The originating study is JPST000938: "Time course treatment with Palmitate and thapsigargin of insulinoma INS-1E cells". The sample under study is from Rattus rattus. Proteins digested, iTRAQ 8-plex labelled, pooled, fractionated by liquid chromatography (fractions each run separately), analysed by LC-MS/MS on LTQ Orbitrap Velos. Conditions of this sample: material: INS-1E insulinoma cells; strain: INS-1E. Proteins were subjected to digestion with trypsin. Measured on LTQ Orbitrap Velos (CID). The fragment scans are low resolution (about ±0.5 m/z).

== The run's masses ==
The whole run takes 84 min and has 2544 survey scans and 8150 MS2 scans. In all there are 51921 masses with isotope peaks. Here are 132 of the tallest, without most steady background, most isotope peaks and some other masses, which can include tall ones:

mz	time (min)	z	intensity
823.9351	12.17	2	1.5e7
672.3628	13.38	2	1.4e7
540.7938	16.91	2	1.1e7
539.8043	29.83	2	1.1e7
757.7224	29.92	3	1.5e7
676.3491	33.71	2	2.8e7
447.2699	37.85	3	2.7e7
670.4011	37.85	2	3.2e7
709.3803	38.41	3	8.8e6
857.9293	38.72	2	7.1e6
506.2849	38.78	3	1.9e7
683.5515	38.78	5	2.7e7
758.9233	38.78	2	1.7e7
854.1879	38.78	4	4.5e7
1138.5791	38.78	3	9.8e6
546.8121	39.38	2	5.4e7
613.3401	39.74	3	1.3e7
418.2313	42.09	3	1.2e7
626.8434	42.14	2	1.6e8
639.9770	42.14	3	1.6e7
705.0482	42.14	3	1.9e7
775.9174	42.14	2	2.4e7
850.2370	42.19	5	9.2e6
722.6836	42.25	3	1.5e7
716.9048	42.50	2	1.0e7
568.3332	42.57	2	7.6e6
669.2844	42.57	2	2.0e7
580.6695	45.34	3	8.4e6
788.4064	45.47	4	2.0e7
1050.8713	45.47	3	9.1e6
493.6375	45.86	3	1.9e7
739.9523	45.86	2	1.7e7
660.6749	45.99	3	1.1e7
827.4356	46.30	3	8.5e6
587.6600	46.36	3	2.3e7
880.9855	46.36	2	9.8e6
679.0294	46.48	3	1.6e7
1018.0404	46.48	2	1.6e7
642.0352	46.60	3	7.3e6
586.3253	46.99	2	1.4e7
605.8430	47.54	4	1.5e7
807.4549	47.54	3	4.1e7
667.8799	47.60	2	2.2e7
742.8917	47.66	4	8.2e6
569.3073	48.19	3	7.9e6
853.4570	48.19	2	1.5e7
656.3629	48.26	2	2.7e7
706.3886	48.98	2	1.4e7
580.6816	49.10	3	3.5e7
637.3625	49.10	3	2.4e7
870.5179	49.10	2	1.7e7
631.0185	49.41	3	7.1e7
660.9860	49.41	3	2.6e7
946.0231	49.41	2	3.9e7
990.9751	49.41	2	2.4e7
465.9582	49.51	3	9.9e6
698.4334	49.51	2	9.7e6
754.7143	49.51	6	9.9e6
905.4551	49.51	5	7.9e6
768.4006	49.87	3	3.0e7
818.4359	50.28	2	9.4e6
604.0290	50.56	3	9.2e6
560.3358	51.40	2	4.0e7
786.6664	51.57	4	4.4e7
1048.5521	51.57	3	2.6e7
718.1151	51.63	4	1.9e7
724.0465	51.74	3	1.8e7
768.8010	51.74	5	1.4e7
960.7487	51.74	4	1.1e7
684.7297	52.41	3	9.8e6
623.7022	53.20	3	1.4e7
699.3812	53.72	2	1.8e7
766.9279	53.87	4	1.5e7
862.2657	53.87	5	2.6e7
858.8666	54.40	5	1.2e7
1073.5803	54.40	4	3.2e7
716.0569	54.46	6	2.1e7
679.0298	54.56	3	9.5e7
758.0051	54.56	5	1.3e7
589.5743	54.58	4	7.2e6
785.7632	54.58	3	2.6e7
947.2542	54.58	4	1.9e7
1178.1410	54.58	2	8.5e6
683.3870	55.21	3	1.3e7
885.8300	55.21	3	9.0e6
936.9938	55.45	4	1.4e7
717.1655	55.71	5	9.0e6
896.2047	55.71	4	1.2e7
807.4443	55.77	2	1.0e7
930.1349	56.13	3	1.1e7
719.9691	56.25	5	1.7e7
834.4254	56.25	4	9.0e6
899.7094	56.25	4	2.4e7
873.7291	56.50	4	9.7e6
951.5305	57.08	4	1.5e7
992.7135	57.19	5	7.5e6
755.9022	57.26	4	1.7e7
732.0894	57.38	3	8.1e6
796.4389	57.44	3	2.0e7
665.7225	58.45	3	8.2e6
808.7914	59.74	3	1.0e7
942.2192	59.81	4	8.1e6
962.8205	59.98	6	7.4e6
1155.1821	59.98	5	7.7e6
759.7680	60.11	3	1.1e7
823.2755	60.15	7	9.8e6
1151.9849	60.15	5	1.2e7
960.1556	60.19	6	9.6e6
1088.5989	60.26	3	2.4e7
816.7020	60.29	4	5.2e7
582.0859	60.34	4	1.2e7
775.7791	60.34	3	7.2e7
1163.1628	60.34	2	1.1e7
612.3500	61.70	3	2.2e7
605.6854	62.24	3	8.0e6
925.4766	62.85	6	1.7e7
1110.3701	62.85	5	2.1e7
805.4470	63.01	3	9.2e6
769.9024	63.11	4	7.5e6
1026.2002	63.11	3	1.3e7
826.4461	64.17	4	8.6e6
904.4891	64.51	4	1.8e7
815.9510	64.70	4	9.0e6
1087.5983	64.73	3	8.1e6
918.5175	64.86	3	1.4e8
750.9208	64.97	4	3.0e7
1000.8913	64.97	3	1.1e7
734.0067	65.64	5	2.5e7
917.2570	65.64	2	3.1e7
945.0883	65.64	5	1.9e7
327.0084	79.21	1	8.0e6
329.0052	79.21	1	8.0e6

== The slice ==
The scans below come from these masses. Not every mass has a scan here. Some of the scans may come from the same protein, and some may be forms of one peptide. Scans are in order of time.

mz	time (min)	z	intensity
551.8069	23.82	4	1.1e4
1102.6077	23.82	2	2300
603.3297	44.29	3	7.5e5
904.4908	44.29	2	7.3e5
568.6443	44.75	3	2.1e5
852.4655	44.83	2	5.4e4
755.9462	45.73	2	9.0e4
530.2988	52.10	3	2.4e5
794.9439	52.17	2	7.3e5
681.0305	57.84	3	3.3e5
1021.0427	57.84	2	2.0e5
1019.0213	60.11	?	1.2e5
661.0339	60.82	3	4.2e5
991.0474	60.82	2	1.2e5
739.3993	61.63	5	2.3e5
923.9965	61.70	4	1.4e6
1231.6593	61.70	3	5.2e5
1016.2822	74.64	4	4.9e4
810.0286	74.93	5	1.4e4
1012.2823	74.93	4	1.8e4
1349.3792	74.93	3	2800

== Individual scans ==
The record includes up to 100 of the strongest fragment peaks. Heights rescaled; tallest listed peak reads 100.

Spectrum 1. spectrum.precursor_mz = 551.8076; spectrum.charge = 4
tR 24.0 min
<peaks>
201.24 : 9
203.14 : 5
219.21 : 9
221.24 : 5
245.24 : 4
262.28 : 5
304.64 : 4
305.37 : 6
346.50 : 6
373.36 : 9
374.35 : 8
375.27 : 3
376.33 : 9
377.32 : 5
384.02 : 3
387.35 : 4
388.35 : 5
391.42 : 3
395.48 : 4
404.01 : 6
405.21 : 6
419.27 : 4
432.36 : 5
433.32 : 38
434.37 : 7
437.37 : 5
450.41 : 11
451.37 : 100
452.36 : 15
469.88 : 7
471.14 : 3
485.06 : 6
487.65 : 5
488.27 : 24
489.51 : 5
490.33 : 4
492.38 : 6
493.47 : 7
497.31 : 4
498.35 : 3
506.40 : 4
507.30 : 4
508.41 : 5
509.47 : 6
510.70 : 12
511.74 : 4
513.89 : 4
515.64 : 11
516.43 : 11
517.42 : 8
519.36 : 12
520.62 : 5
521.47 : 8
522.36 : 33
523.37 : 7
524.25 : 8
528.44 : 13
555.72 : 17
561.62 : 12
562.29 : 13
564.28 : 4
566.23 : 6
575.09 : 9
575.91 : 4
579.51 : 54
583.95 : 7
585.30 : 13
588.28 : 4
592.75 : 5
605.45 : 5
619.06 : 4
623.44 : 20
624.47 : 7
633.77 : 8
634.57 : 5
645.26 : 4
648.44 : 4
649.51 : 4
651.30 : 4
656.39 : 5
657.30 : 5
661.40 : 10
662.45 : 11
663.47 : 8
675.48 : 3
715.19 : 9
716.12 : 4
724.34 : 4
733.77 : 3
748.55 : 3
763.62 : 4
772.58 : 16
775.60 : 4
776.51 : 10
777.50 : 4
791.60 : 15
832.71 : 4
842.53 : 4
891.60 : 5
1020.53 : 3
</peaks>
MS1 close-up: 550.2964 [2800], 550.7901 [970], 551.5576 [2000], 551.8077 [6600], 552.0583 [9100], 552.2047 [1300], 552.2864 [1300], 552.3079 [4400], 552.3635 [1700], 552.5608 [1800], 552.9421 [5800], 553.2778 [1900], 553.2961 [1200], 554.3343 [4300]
Annotation: y1 451.37 | y2 522.36 | y3 623.44 | y4 2+ 528.44 | y7 2+ 715.19 | y8 2+ 772.58 | y8 3+ 515.64 | b1 433.32 | b3 661.40 | b4 776.51 | b6 1020.53 | b6 2+ 510.70 | b8 2+ 791.60 | y3-H2O 605.45 | y1 iso1 452.36 | y2 iso1 523.37 | y3 iso1 624.47 | b4 iso1 777.50
Putative peptide: [+304.2054]-QDLDDEEK[+304.2054]TAK[+304.2054]
Confidence: high, 99%

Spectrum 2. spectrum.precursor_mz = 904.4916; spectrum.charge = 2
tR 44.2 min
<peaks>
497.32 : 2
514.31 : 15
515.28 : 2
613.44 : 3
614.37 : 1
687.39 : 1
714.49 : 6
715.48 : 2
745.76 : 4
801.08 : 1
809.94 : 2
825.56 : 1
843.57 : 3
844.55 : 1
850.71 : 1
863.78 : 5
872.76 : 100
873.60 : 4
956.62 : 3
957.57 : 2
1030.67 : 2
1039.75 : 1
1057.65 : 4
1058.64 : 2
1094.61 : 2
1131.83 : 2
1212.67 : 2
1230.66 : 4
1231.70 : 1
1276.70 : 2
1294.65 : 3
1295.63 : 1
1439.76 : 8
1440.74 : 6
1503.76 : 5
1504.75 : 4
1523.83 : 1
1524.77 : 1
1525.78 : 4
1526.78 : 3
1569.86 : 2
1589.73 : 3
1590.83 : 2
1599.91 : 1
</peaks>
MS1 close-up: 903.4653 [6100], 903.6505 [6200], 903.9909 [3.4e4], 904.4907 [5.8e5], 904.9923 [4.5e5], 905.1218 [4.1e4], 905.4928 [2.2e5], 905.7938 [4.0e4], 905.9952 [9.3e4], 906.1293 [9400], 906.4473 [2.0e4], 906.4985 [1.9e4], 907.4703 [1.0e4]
Annotation: y4 514.31 | y5 613.44 | y6 714.49 | y7 843.57 | y8 956.62 | y9 1057.65 | y10 2+ 745.76 | b6 1094.61 | b8 1294.65 | b8-H2O 1276.70 | y4 iso1 515.28 | y5 iso1 614.37 | y6 iso1 715.48 | y7 iso1 844.55 | y8 iso1 957.57 | y9 iso1 1058.64 | b8 iso1 1295.63
Putative peptide: [+42.0106]-M[+15.9949]EK[+304.2054]TLETVPLER
Confidence: high, 99%

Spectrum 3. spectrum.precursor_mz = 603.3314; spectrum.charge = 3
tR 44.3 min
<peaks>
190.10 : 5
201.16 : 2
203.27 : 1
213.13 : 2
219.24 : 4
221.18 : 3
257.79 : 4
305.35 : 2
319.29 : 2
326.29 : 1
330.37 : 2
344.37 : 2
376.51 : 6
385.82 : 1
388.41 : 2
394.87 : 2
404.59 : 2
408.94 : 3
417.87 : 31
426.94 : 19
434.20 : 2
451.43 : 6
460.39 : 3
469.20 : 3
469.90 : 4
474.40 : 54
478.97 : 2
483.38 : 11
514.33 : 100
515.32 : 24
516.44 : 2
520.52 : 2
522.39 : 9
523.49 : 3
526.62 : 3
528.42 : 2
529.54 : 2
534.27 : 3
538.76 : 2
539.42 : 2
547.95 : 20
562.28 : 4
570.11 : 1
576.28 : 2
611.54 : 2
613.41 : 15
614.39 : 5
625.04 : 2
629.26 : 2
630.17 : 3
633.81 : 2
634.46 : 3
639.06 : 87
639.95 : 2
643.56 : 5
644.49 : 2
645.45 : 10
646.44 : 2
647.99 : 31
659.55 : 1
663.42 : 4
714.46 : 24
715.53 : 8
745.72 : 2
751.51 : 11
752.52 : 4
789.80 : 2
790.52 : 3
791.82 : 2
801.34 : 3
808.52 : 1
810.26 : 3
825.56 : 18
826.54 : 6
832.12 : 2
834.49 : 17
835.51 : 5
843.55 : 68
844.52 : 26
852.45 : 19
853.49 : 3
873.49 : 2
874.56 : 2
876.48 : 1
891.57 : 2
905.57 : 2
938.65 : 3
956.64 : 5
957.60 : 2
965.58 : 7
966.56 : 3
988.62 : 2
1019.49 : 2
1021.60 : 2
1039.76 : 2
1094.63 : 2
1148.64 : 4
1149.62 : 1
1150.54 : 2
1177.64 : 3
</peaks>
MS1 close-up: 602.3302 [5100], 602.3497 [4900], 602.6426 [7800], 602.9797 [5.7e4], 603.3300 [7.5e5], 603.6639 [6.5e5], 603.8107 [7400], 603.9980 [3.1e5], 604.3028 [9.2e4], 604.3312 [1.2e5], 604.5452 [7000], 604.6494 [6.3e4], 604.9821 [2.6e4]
Same neutral mass as scan 2, at another charge and at about the same time. Shared peaks include scan 2's b6, y4, y5, y6, y7 and y8.
Annotation: y4 514.33 | y4 2+ 257.79 | y5 613.41 | y6 714.46 | y7 843.55 | y8 956.64 | y11 2+ 810.26 | b1 190.10 | b3 751.51 | b4 852.45 | b4 2+ 426.94 | b5 965.58 | b5 2+ 483.38 | b6 1094.63 | b6 2+ 547.95 | b8 2+ 647.99 | y7-H2O 825.56 | b4-H2O 834.49 | b4-H2O 2+ 417.87 | b5-H2O 2+ 474.40 | b7-H2O 1177.64 | b8-H2O 2+ 639.06 | y4 iso1 515.32 | y5 iso1 614.39 | y6 iso1 715.53 | b3 iso1 752.52 | y7-H2O iso1 826.54 | y7 iso1 844.52 | b4 iso1 853.49 | y8 iso1 957.60 | b5 iso1 966.56
Putative peptide: [+42.0106]-M[+15.9949]EK[+304.2054]TLETVPLER
Confidence: high, 99%

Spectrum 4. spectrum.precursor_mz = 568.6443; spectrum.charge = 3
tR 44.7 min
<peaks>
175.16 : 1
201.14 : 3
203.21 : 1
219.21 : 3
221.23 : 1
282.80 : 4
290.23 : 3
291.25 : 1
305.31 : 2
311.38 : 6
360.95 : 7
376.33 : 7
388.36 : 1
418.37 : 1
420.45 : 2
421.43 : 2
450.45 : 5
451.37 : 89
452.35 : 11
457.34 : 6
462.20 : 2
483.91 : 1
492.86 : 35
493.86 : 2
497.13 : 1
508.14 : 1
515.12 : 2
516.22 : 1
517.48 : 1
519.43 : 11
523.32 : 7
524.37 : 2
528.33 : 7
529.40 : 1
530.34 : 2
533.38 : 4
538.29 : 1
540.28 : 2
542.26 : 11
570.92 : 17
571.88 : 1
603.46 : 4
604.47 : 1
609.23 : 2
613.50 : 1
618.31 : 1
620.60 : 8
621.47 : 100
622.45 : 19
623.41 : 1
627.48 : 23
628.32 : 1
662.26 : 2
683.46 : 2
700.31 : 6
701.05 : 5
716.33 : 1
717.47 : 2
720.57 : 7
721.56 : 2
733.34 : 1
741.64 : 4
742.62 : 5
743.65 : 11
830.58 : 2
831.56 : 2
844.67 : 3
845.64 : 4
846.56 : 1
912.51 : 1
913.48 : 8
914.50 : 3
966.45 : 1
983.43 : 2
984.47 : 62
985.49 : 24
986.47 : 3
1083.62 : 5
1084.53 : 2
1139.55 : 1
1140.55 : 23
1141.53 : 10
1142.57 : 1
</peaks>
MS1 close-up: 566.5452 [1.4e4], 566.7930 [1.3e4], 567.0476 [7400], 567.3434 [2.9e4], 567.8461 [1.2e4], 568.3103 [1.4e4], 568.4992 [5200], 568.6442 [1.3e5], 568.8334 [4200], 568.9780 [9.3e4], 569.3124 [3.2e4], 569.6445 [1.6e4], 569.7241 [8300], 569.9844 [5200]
Annotation: y1 451.37 | y2 2+ 282.80 | y3 621.47 | y3 2+ 311.38 | y4 720.57 | y4 2+ 360.95 | b1 376.33 | b2 523.32 | b3 683.46 | b5 913.48 | b5 2+ 457.34 | b6 984.47 | b6 2+ 492.86 | b7 1083.62 | b7 2+ 542.26 | b8 1140.55 | b8 2+ 570.92 | b9 2+ 627.48 | y3-H2O 603.46 | b7-H2O 2+ 533.38 | y1 iso1 452.35 | b2 iso1 524.37 | y3-H2O iso1 604.47 | y3 iso1 622.45 | y4 iso1 721.56 | b5 iso1 914.50 | b6 iso1 985.49 | b7 iso1 1084.53 | b8 iso1 1141.53
Putative peptide: [+304.2054]-AFC[+57.0215]DDAVGLK[+304.2054]
Confidence: high, 99%

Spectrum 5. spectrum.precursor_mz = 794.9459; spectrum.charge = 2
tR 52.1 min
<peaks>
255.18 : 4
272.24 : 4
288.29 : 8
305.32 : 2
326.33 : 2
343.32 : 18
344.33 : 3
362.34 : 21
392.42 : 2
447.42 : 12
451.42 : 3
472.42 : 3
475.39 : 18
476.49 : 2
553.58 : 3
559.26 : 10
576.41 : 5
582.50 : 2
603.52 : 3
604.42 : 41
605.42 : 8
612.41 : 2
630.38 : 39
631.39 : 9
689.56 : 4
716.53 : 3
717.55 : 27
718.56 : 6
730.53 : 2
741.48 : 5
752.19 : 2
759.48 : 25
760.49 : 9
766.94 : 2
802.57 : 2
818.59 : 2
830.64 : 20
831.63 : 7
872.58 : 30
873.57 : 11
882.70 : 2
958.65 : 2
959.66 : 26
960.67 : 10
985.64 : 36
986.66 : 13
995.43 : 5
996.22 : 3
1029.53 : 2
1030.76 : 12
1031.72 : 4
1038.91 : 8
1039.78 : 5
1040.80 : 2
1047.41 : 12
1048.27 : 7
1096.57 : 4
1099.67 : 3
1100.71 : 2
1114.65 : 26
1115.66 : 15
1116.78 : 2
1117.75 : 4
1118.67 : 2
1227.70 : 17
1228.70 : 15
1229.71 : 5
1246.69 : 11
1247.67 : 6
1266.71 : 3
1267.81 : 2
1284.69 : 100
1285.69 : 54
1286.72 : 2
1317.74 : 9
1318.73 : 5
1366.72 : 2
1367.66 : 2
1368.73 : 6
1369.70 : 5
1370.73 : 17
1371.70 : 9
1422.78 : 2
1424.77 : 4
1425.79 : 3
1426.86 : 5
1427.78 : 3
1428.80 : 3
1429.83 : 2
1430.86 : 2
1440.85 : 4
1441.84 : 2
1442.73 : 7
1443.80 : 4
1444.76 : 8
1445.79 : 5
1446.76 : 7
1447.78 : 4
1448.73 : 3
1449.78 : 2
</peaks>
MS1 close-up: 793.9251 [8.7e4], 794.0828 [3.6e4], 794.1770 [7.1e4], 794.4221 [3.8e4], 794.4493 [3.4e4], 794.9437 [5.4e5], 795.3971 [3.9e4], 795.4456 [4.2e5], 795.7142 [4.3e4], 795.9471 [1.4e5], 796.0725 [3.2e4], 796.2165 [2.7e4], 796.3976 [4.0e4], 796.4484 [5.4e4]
Annotation: y2 272.24 | y3 343.32 | y4 472.42 | y5 559.26 | y6 630.38 | y7 759.48 | y8 872.58 | y9 985.64 | y10 1114.65 | y11 1227.70 | b1 362.34 | b2 475.39 | b3 604.42 | b4 717.55 | b5 830.64 | b6 959.66 | b7 1030.76 | b8 1117.75 | b9 1246.69 | b10 1317.74 | y2-NH3 255.18 | y3-NH3 326.33 | y6-H2O 612.41 | y7-H2O 741.48 | y10-H2O 1096.57 | b8-H2O 1099.67 | a2 447.42 | a3 576.41 | a4 689.56 | a5 802.57 | b2 iso1 476.49 | b3 iso1 605.42 | y6 iso1 631.39 | b4 iso1 718.56 | y7 iso1 760.49 | b5 iso1 831.63 | y8 iso1 873.57 | b6 iso1 960.67 | y9 iso1 986.66 | b7 iso1 1031.72 | b8-H2O iso1 1100.71 | y10 iso1 1115.66 | b8 iso1 1118.67 | y11 iso1 1228.70 | b9 iso1 1247.67 | b10 iso1 1318.73
Putative peptide: [+304.2054]-GLELLEASEAPR
Confidence: high, 99%

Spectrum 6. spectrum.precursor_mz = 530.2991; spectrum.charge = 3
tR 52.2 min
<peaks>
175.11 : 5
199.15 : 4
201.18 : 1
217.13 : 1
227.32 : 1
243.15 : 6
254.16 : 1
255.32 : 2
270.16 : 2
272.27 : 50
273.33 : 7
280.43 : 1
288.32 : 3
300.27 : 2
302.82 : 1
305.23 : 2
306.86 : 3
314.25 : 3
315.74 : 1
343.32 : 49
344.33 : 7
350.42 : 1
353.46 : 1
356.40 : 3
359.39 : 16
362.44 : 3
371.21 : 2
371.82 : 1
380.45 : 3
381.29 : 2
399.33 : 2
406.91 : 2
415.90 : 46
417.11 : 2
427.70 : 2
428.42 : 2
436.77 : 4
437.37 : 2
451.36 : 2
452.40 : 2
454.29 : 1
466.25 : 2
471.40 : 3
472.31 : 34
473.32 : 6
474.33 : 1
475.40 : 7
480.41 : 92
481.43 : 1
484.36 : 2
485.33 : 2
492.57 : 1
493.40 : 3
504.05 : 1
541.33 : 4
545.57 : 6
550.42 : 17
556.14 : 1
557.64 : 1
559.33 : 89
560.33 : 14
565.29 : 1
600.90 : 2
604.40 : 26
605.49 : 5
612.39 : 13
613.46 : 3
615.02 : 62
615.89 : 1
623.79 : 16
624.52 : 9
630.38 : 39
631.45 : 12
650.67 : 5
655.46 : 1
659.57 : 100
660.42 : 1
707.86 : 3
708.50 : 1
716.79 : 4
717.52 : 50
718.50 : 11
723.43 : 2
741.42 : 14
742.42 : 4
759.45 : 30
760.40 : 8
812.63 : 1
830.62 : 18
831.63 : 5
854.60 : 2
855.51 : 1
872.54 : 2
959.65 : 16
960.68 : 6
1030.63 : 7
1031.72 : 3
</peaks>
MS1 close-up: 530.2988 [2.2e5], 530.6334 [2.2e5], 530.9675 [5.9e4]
Same neutral mass as scan 5, at another charge and at about the same time. The peaks in common include scan 5's b7, y2, y3, y4, y5, y6, y7 and y8.
Annotation: y1 175.11 | y2 272.27 | y3 343.32 | y4 472.31 | y5 559.33 | y6 630.38 | y7 759.45 | y7 2+ 380.45 | y8 872.54 | y8 2+ 436.77 | y9 2+ 493.40 | b1 362.44 | b2 475.40 | b3 604.40 | b4 717.52 | b4 2+ 359.39 | b5 830.62 | b5 2+ 415.90 | b6 959.65 | b6 2+ 480.41 | b7 1030.63 | b9 2+ 623.79 | b10 2+ 659.57 | y5-H2O 541.33 | y6-H2O 612.39 | y7-H2O 741.42 | b6-H2O 2+ 471.40 | b8-H2O 2+ 550.42 | y4 iso1 473.32 | y5 iso1 560.33 | y6-H2O iso1 613.46 | y6 iso1 631.45 | b4 iso1 718.50 | y7 iso1 760.40 | b5 iso1 831.63 | b6 iso1 960.68 | b7 iso1 1031.72
Putative peptide: [+304.2054]-GLELLEASEAPR
Confidence: high, 99%

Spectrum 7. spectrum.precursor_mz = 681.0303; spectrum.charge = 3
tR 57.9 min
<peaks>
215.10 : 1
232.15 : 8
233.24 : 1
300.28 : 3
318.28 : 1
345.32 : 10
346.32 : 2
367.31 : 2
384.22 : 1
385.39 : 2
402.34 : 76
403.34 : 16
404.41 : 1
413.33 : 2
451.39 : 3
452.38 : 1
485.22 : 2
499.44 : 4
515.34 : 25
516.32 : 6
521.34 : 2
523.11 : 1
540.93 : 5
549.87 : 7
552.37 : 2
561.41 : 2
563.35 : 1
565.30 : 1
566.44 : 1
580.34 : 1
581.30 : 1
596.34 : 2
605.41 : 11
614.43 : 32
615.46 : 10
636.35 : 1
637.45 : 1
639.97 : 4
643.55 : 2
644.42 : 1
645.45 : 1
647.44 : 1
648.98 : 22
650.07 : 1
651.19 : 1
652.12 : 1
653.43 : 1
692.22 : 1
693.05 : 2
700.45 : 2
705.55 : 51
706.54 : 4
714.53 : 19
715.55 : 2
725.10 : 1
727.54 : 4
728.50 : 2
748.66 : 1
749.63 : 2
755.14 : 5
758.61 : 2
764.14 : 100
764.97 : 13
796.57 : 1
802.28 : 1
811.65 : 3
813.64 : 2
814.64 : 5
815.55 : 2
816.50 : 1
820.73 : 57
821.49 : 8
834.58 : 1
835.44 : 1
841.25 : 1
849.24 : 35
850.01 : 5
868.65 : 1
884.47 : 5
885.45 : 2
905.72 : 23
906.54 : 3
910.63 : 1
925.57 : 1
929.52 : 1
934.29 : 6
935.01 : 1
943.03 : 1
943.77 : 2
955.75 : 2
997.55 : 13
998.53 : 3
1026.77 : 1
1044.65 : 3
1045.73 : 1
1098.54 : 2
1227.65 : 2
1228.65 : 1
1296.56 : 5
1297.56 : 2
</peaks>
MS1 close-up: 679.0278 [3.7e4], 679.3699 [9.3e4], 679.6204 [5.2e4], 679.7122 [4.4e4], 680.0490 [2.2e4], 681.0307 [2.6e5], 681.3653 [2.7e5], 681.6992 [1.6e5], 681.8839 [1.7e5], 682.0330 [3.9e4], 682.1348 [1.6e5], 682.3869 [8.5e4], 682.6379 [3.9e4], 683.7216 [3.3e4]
Annotation: y2 232.15 | y3 345.32 | y4 402.34 | y5 515.34 | y6 614.43 | y7 727.54 | y8 814.64 | y10 1044.65 | b2 521.34 | b5 884.47 | b6 997.55 | b7 1098.54 | b8 1227.65 | b10 2+ 714.53 | b11 2+ 764.14 | b12 2+ 820.73 | b13 2+ 849.24 | b14 2+ 905.72 | b15 2+ 934.29 | b8-H2O 2+ 605.41 | b9-H2O 1296.56 | b9-H2O 2+ 648.98 | b10-H2O 2+ 705.55 | b11-H2O 2+ 755.14 | b12-H2O 2+ 811.65 | y4 iso1 403.34 | y5 iso1 516.32 | y6 iso1 615.46 | y7 iso1 728.50 | y8 iso1 815.55 | b5 iso1 885.45 | b6 iso1 998.53 | y10 iso1 1045.73 | b8 iso1 1228.65 | b9-H2O iso1 1297.56
Putative peptide: [+304.2054]-SESM[+15.9949]EITESLVLGLGR
Confidence: high, 99%

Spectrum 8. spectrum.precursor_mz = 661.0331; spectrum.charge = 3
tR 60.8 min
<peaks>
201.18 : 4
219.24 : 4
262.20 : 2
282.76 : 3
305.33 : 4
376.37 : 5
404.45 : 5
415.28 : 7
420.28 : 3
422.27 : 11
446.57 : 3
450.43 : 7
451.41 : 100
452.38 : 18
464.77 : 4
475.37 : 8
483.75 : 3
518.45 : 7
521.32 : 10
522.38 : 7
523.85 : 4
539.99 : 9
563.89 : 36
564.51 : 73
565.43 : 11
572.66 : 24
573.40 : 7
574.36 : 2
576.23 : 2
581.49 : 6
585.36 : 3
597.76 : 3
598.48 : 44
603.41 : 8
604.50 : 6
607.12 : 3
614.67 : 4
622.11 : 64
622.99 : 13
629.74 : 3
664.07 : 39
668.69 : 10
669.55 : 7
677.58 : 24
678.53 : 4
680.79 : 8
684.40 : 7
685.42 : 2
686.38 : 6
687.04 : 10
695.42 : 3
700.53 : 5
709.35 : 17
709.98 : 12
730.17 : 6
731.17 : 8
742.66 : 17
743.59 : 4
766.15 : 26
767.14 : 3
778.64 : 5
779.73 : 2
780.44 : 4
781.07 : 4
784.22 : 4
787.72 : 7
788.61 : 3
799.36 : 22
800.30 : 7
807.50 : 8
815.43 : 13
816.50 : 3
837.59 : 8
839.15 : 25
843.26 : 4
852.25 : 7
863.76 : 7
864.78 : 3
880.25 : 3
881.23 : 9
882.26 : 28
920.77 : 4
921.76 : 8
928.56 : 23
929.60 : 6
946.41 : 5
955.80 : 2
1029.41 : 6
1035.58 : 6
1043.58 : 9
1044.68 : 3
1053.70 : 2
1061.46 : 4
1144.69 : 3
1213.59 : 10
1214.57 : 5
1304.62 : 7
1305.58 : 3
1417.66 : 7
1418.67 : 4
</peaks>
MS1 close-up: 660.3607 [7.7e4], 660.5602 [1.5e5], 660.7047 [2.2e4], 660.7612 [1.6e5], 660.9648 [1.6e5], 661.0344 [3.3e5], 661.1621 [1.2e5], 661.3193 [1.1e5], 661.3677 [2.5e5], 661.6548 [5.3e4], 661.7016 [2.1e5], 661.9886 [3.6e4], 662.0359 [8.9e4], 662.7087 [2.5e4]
Annotation: y1 451.41 | y2 564.51 | y3 677.58 | y4 837.59 | y6 1053.70 | b4 815.43 | b5 928.56 | b6 1043.58 | b7 1144.69 | b8 1304.62 | b9 2+ 709.35 | b10 2+ 766.15 | b7-H2O 2+ 563.89 | y2 iso1 565.43 | y3 iso1 678.53 | b4 iso1 816.50 | b5 iso1 929.60 | b6 iso1 1044.68 | b8 iso1 1305.58
Putative peptide: [+304.2054]-FTDFIDTC[+57.0215]LIK[+304.2054]
Confidence: high, 99%

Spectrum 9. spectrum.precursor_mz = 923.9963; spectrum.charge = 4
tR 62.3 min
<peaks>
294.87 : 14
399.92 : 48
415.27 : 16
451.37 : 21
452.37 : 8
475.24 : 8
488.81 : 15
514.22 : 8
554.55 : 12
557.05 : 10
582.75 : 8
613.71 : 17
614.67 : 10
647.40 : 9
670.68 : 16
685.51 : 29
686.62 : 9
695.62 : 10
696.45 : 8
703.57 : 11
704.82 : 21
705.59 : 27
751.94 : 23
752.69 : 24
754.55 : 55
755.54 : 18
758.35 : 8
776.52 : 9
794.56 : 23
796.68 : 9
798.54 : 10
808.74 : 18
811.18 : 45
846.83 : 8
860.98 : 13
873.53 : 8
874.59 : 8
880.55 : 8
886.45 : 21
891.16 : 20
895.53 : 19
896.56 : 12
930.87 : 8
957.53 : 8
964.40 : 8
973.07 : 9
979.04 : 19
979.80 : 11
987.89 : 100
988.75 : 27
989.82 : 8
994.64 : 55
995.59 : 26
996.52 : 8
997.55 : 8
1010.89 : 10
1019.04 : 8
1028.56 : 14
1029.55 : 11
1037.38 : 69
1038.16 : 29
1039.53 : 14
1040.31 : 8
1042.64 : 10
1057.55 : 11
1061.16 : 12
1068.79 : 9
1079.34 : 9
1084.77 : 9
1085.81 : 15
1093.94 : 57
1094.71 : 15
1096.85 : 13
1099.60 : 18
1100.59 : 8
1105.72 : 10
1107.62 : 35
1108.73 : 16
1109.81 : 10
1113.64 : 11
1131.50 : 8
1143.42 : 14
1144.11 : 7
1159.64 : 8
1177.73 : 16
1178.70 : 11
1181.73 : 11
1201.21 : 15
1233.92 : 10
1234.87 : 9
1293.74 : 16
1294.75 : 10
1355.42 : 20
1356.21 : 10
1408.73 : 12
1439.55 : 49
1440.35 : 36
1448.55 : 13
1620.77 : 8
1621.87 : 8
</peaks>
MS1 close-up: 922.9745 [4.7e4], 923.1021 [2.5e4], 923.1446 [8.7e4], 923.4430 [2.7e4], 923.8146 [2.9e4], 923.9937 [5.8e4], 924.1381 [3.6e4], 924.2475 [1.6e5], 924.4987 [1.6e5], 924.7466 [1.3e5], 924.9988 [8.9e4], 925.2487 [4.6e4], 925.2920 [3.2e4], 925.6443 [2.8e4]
Annotation: y1 451.37 | y2 2+ 294.87 | y3 685.51 | y4 798.54 | y4 2+ 399.92 | y8 2+ 557.05 | y10 2+ 670.68 | y12 2+ 808.74 | y14 2+ 930.87 | y15 2+ 987.89 | y16 2+ 1037.38 | y17 2+ 1093.94 | y18 2+ 1143.42 | b4 794.56 | b5 895.53 | b6 994.64 | b7 1107.62 | b10 1408.73 | b11 2+ 754.55 | b12 2+ 811.18 | b16 2+ 1039.53 | b18 2+ 1177.73 | b22 2+ 1355.42 | b24 2+ 1448.55 | y5-NH3 880.55 | b24-H2O 2+ 1439.55 | b9 or y21 2+ 1293.74 | y3 iso1 686.62 | b5 iso1 896.56 | b6 iso1 995.59 | b7 iso1 1108.73
Putative peptide: [+304.2054]-M[+15.9949]ENVTVLGEDVIVNDELYLNGASVLPHK[+304.2054]
Confidence: high, 99%

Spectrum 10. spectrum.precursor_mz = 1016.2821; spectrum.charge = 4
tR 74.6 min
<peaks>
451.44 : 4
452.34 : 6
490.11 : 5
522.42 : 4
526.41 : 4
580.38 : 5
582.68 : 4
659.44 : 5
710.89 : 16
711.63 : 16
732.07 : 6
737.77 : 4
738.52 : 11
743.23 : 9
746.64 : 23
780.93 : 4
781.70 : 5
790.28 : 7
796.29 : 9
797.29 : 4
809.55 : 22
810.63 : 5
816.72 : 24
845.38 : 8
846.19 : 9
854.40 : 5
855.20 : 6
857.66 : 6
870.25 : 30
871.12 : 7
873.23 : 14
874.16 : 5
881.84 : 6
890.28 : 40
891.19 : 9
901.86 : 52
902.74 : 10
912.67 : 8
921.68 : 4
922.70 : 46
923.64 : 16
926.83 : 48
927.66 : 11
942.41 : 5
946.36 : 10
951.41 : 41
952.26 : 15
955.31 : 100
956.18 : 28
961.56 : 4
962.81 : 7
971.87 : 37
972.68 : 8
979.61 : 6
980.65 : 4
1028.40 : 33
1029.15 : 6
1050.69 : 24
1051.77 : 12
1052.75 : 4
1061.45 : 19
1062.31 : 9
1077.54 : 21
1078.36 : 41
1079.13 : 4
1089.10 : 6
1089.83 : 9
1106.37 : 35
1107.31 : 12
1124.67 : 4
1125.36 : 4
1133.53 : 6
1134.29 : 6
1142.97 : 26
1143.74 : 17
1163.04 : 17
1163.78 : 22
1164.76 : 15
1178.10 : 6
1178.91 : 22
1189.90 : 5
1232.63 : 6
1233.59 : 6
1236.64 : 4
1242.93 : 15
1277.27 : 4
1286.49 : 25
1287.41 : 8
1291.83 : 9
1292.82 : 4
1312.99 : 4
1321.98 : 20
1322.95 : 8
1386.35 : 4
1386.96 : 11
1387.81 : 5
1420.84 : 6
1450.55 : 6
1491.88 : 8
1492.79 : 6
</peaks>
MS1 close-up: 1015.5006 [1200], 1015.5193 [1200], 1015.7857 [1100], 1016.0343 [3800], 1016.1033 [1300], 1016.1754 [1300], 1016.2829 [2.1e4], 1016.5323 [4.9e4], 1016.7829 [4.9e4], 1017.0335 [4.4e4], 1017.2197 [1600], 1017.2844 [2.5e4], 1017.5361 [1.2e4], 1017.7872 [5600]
Annotation: y1 451.44 | y2 522.42 | y12 2+ 870.25 | y13 2+ 926.83 | y14 2+ 955.31 | y16 2+ 1061.45 | y17 2+ 1142.97 | y19 2+ 1242.93 | y20 2+ 1286.49 | y21 2+ 1321.98 | y22 2+ 1386.35 | y23 2+ 1450.55 | b1 452.34 | b2 580.38 | b4 738.52 | b5 809.55 | b6 922.70 | b7 979.61 | b8 1050.69 | b9 1163.78 | b10 1291.83 | b11 1420.84 | b12 1491.88 | b15 2+ 890.28 | b16 2+ 971.87 | b17 2+ 1028.40 | b18 2+ 1077.54 | b19 2+ 1106.37 | b20 2+ 1163.04 | b5 iso1 810.63 | b6 iso1 923.64 | b7 iso1 980.65 | b8 iso1 1051.77 | b9 iso1 1164.76 | b10 iso1 1292.82 | b12 iso1 1492.79
Putative peptide: [+304.2054]-FQSAAIGALQEASEAYLVGLFEDTNLC[+57.0215]AIH[+15.9949]AK[+304.2054]
Confidence: low, 40%

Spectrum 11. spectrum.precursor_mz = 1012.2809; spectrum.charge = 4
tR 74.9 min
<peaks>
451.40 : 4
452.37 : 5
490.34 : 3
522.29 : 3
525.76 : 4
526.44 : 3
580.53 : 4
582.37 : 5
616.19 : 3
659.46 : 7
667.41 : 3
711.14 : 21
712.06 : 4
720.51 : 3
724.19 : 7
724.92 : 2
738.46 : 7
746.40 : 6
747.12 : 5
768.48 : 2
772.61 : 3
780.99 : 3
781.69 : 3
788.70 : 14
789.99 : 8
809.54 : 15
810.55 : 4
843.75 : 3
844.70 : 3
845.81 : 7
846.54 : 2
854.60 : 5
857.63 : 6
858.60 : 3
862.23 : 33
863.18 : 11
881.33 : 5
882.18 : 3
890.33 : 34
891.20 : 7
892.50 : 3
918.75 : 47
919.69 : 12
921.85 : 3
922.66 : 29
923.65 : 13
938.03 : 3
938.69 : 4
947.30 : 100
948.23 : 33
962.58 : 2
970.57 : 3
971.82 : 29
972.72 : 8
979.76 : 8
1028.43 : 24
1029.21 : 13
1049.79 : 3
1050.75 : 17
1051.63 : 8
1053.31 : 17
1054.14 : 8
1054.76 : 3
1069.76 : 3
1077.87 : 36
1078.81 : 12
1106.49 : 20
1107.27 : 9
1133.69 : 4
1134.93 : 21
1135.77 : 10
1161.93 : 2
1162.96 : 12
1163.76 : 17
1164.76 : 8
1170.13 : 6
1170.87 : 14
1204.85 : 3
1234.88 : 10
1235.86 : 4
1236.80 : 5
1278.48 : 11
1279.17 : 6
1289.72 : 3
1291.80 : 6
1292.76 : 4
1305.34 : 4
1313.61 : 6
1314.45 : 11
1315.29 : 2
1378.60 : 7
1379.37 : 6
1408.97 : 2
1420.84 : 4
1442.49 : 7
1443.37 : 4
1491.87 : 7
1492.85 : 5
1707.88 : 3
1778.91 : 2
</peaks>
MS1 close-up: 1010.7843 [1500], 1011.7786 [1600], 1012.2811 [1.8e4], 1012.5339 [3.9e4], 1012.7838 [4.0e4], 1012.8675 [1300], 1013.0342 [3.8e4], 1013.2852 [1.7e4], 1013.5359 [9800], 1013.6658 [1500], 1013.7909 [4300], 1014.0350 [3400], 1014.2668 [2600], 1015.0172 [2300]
Annotation: y1 451.40 | y3 659.46 | y4 772.61 | y5 843.75 | y11 2+ 788.70 | y12 2+ 862.23 | y13 2+ 918.75 | y14 2+ 947.30 | y16 2+ 1053.31 | y17 2+ 1134.93 | y19 2+ 1234.88 | y20 2+ 1278.48 | y23 2+ 1442.49 | b1 452.37 | b2 580.53 | b3 667.41 | b4 738.46 | b5 809.54 | b6 922.66 | b7 979.76 | b8 1050.75 | b9 1163.76 | b11 1420.84 | b11 2+ 711.14 | b12 1491.87 | b13 2+ 789.99 | b14 1707.88 | b15 1778.91 | b15 2+ 890.33 | b16 2+ 971.82 | b17 2+ 1028.43 | b18 2+ 1077.87 | b19 2+ 1106.49 | b20 2+ 1162.96 | b24 2+ 1408.97 | b4-H2O 720.51 | b5 iso1 810.55 | b6 iso1 923.65 | b8 iso1 1051.63 | b9 iso1 1164.76 | b12 iso1 1492.85
Putative peptide: [+304.2054]-FQSAAIGALQEASEAYLVGLFEDTNLC[+57.0215]AIHAK[+304.2054]
Confidence: high, 99%

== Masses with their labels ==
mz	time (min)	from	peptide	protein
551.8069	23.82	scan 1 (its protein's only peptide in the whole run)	[+304.2054]-QDLDDEEK[+304.2054]TAK[+304.2054]	Kin (rests on one peptide)
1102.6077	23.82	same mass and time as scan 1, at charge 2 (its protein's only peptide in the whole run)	[+304.2054]-QDLDDEEK[+304.2054]TAK[+304.2054]	Kin (rests on one peptide)
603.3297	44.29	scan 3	[+42.0106]-M[+15.9949]EK[+304.2054]TLETVPLER	Hnrnpa2b1
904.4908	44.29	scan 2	[+42.0106]-M[+15.9949]EK[+304.2054]TLETVPLER	Hnrnpa2b1
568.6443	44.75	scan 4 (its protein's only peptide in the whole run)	[+304.2054]-AFC[+57.0215]DDAVGLK[+304.2054]	Rap1gap2 (rests on one peptide)
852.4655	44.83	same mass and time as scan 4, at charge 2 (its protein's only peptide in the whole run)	[+304.2054]-AFC[+57.0215]DDAVGLK[+304.2054]	Rap1gap2 (rests on one peptide)
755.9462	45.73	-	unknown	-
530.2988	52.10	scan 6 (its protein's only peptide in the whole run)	[+304.2054]-GLELLEASEAPR	Rps19bp1 (rests on one peptide)
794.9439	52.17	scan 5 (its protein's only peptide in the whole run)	[+304.2054]-GLELLEASEAPR	Rps19bp1 (rests on one peptide)
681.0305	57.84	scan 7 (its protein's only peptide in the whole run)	[+304.2054]-SESM[+15.9949]EITESLVLGLGR	Fryl (rests on one peptide)
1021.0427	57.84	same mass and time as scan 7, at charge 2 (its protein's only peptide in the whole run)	[+304.2054]-SESM[+15.9949]EITESLVLGLGR	Fryl (rests on one peptide)
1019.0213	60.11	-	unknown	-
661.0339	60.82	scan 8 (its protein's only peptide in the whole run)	[+304.2054]-FTDFIDTC[+57.0215]LIK[+304.2054]	Mink1 (rests on one peptide)
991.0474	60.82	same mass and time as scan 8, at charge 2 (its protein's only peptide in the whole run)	[+304.2054]-FTDFIDTC[+57.0215]LIK[+304.2054]	Mink1 (rests on one peptide)
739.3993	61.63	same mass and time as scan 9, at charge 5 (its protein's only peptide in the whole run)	[+304.2054]-M[+15.9949]ENVTVLGEDVIVNDELYLNGASVLPHK[+304.2054]	Gmppb (rests on one peptide)
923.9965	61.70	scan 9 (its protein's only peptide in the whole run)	[+304.2054]-M[+15.9949]ENVTVLGEDVIVNDELYLNGASVLPHK[+304.2054]	Gmppb (rests on one peptide)
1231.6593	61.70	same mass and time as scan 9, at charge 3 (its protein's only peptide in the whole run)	[+304.2054]-M[+15.9949]ENVTVLGEDVIVNDELYLNGASVLPHK[+304.2054]	Gmppb (rests on one peptide)
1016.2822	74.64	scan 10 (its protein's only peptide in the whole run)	[+304.2054]-FQSAAIGALQEASEAYLVGLFEDTNLC[+57.0215]AIH[+15.9949]AK[+304.2054] (only a guess)	H3-3b, if the peptide is right (rests on one peptide)
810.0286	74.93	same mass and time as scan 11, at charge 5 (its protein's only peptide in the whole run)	[+304.2054]-FQSAAIGALQEASEAYLVGLFEDTNLC[+57.0215]AIHAK[+304.2054]	H3-3b (rests on one peptide)
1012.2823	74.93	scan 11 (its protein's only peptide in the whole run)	[+304.2054]-FQSAAIGALQEASEAYLVGLFEDTNLC[+57.0215]AIHAK[+304.2054]	H3-3b (rests on one peptide)
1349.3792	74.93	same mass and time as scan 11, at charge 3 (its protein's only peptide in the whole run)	[+304.2054]-FQSAAIGALQEASEAYLVGLFEDTNLC[+57.0215]AIHAK[+304.2054]	H3-3b (rests on one peptide)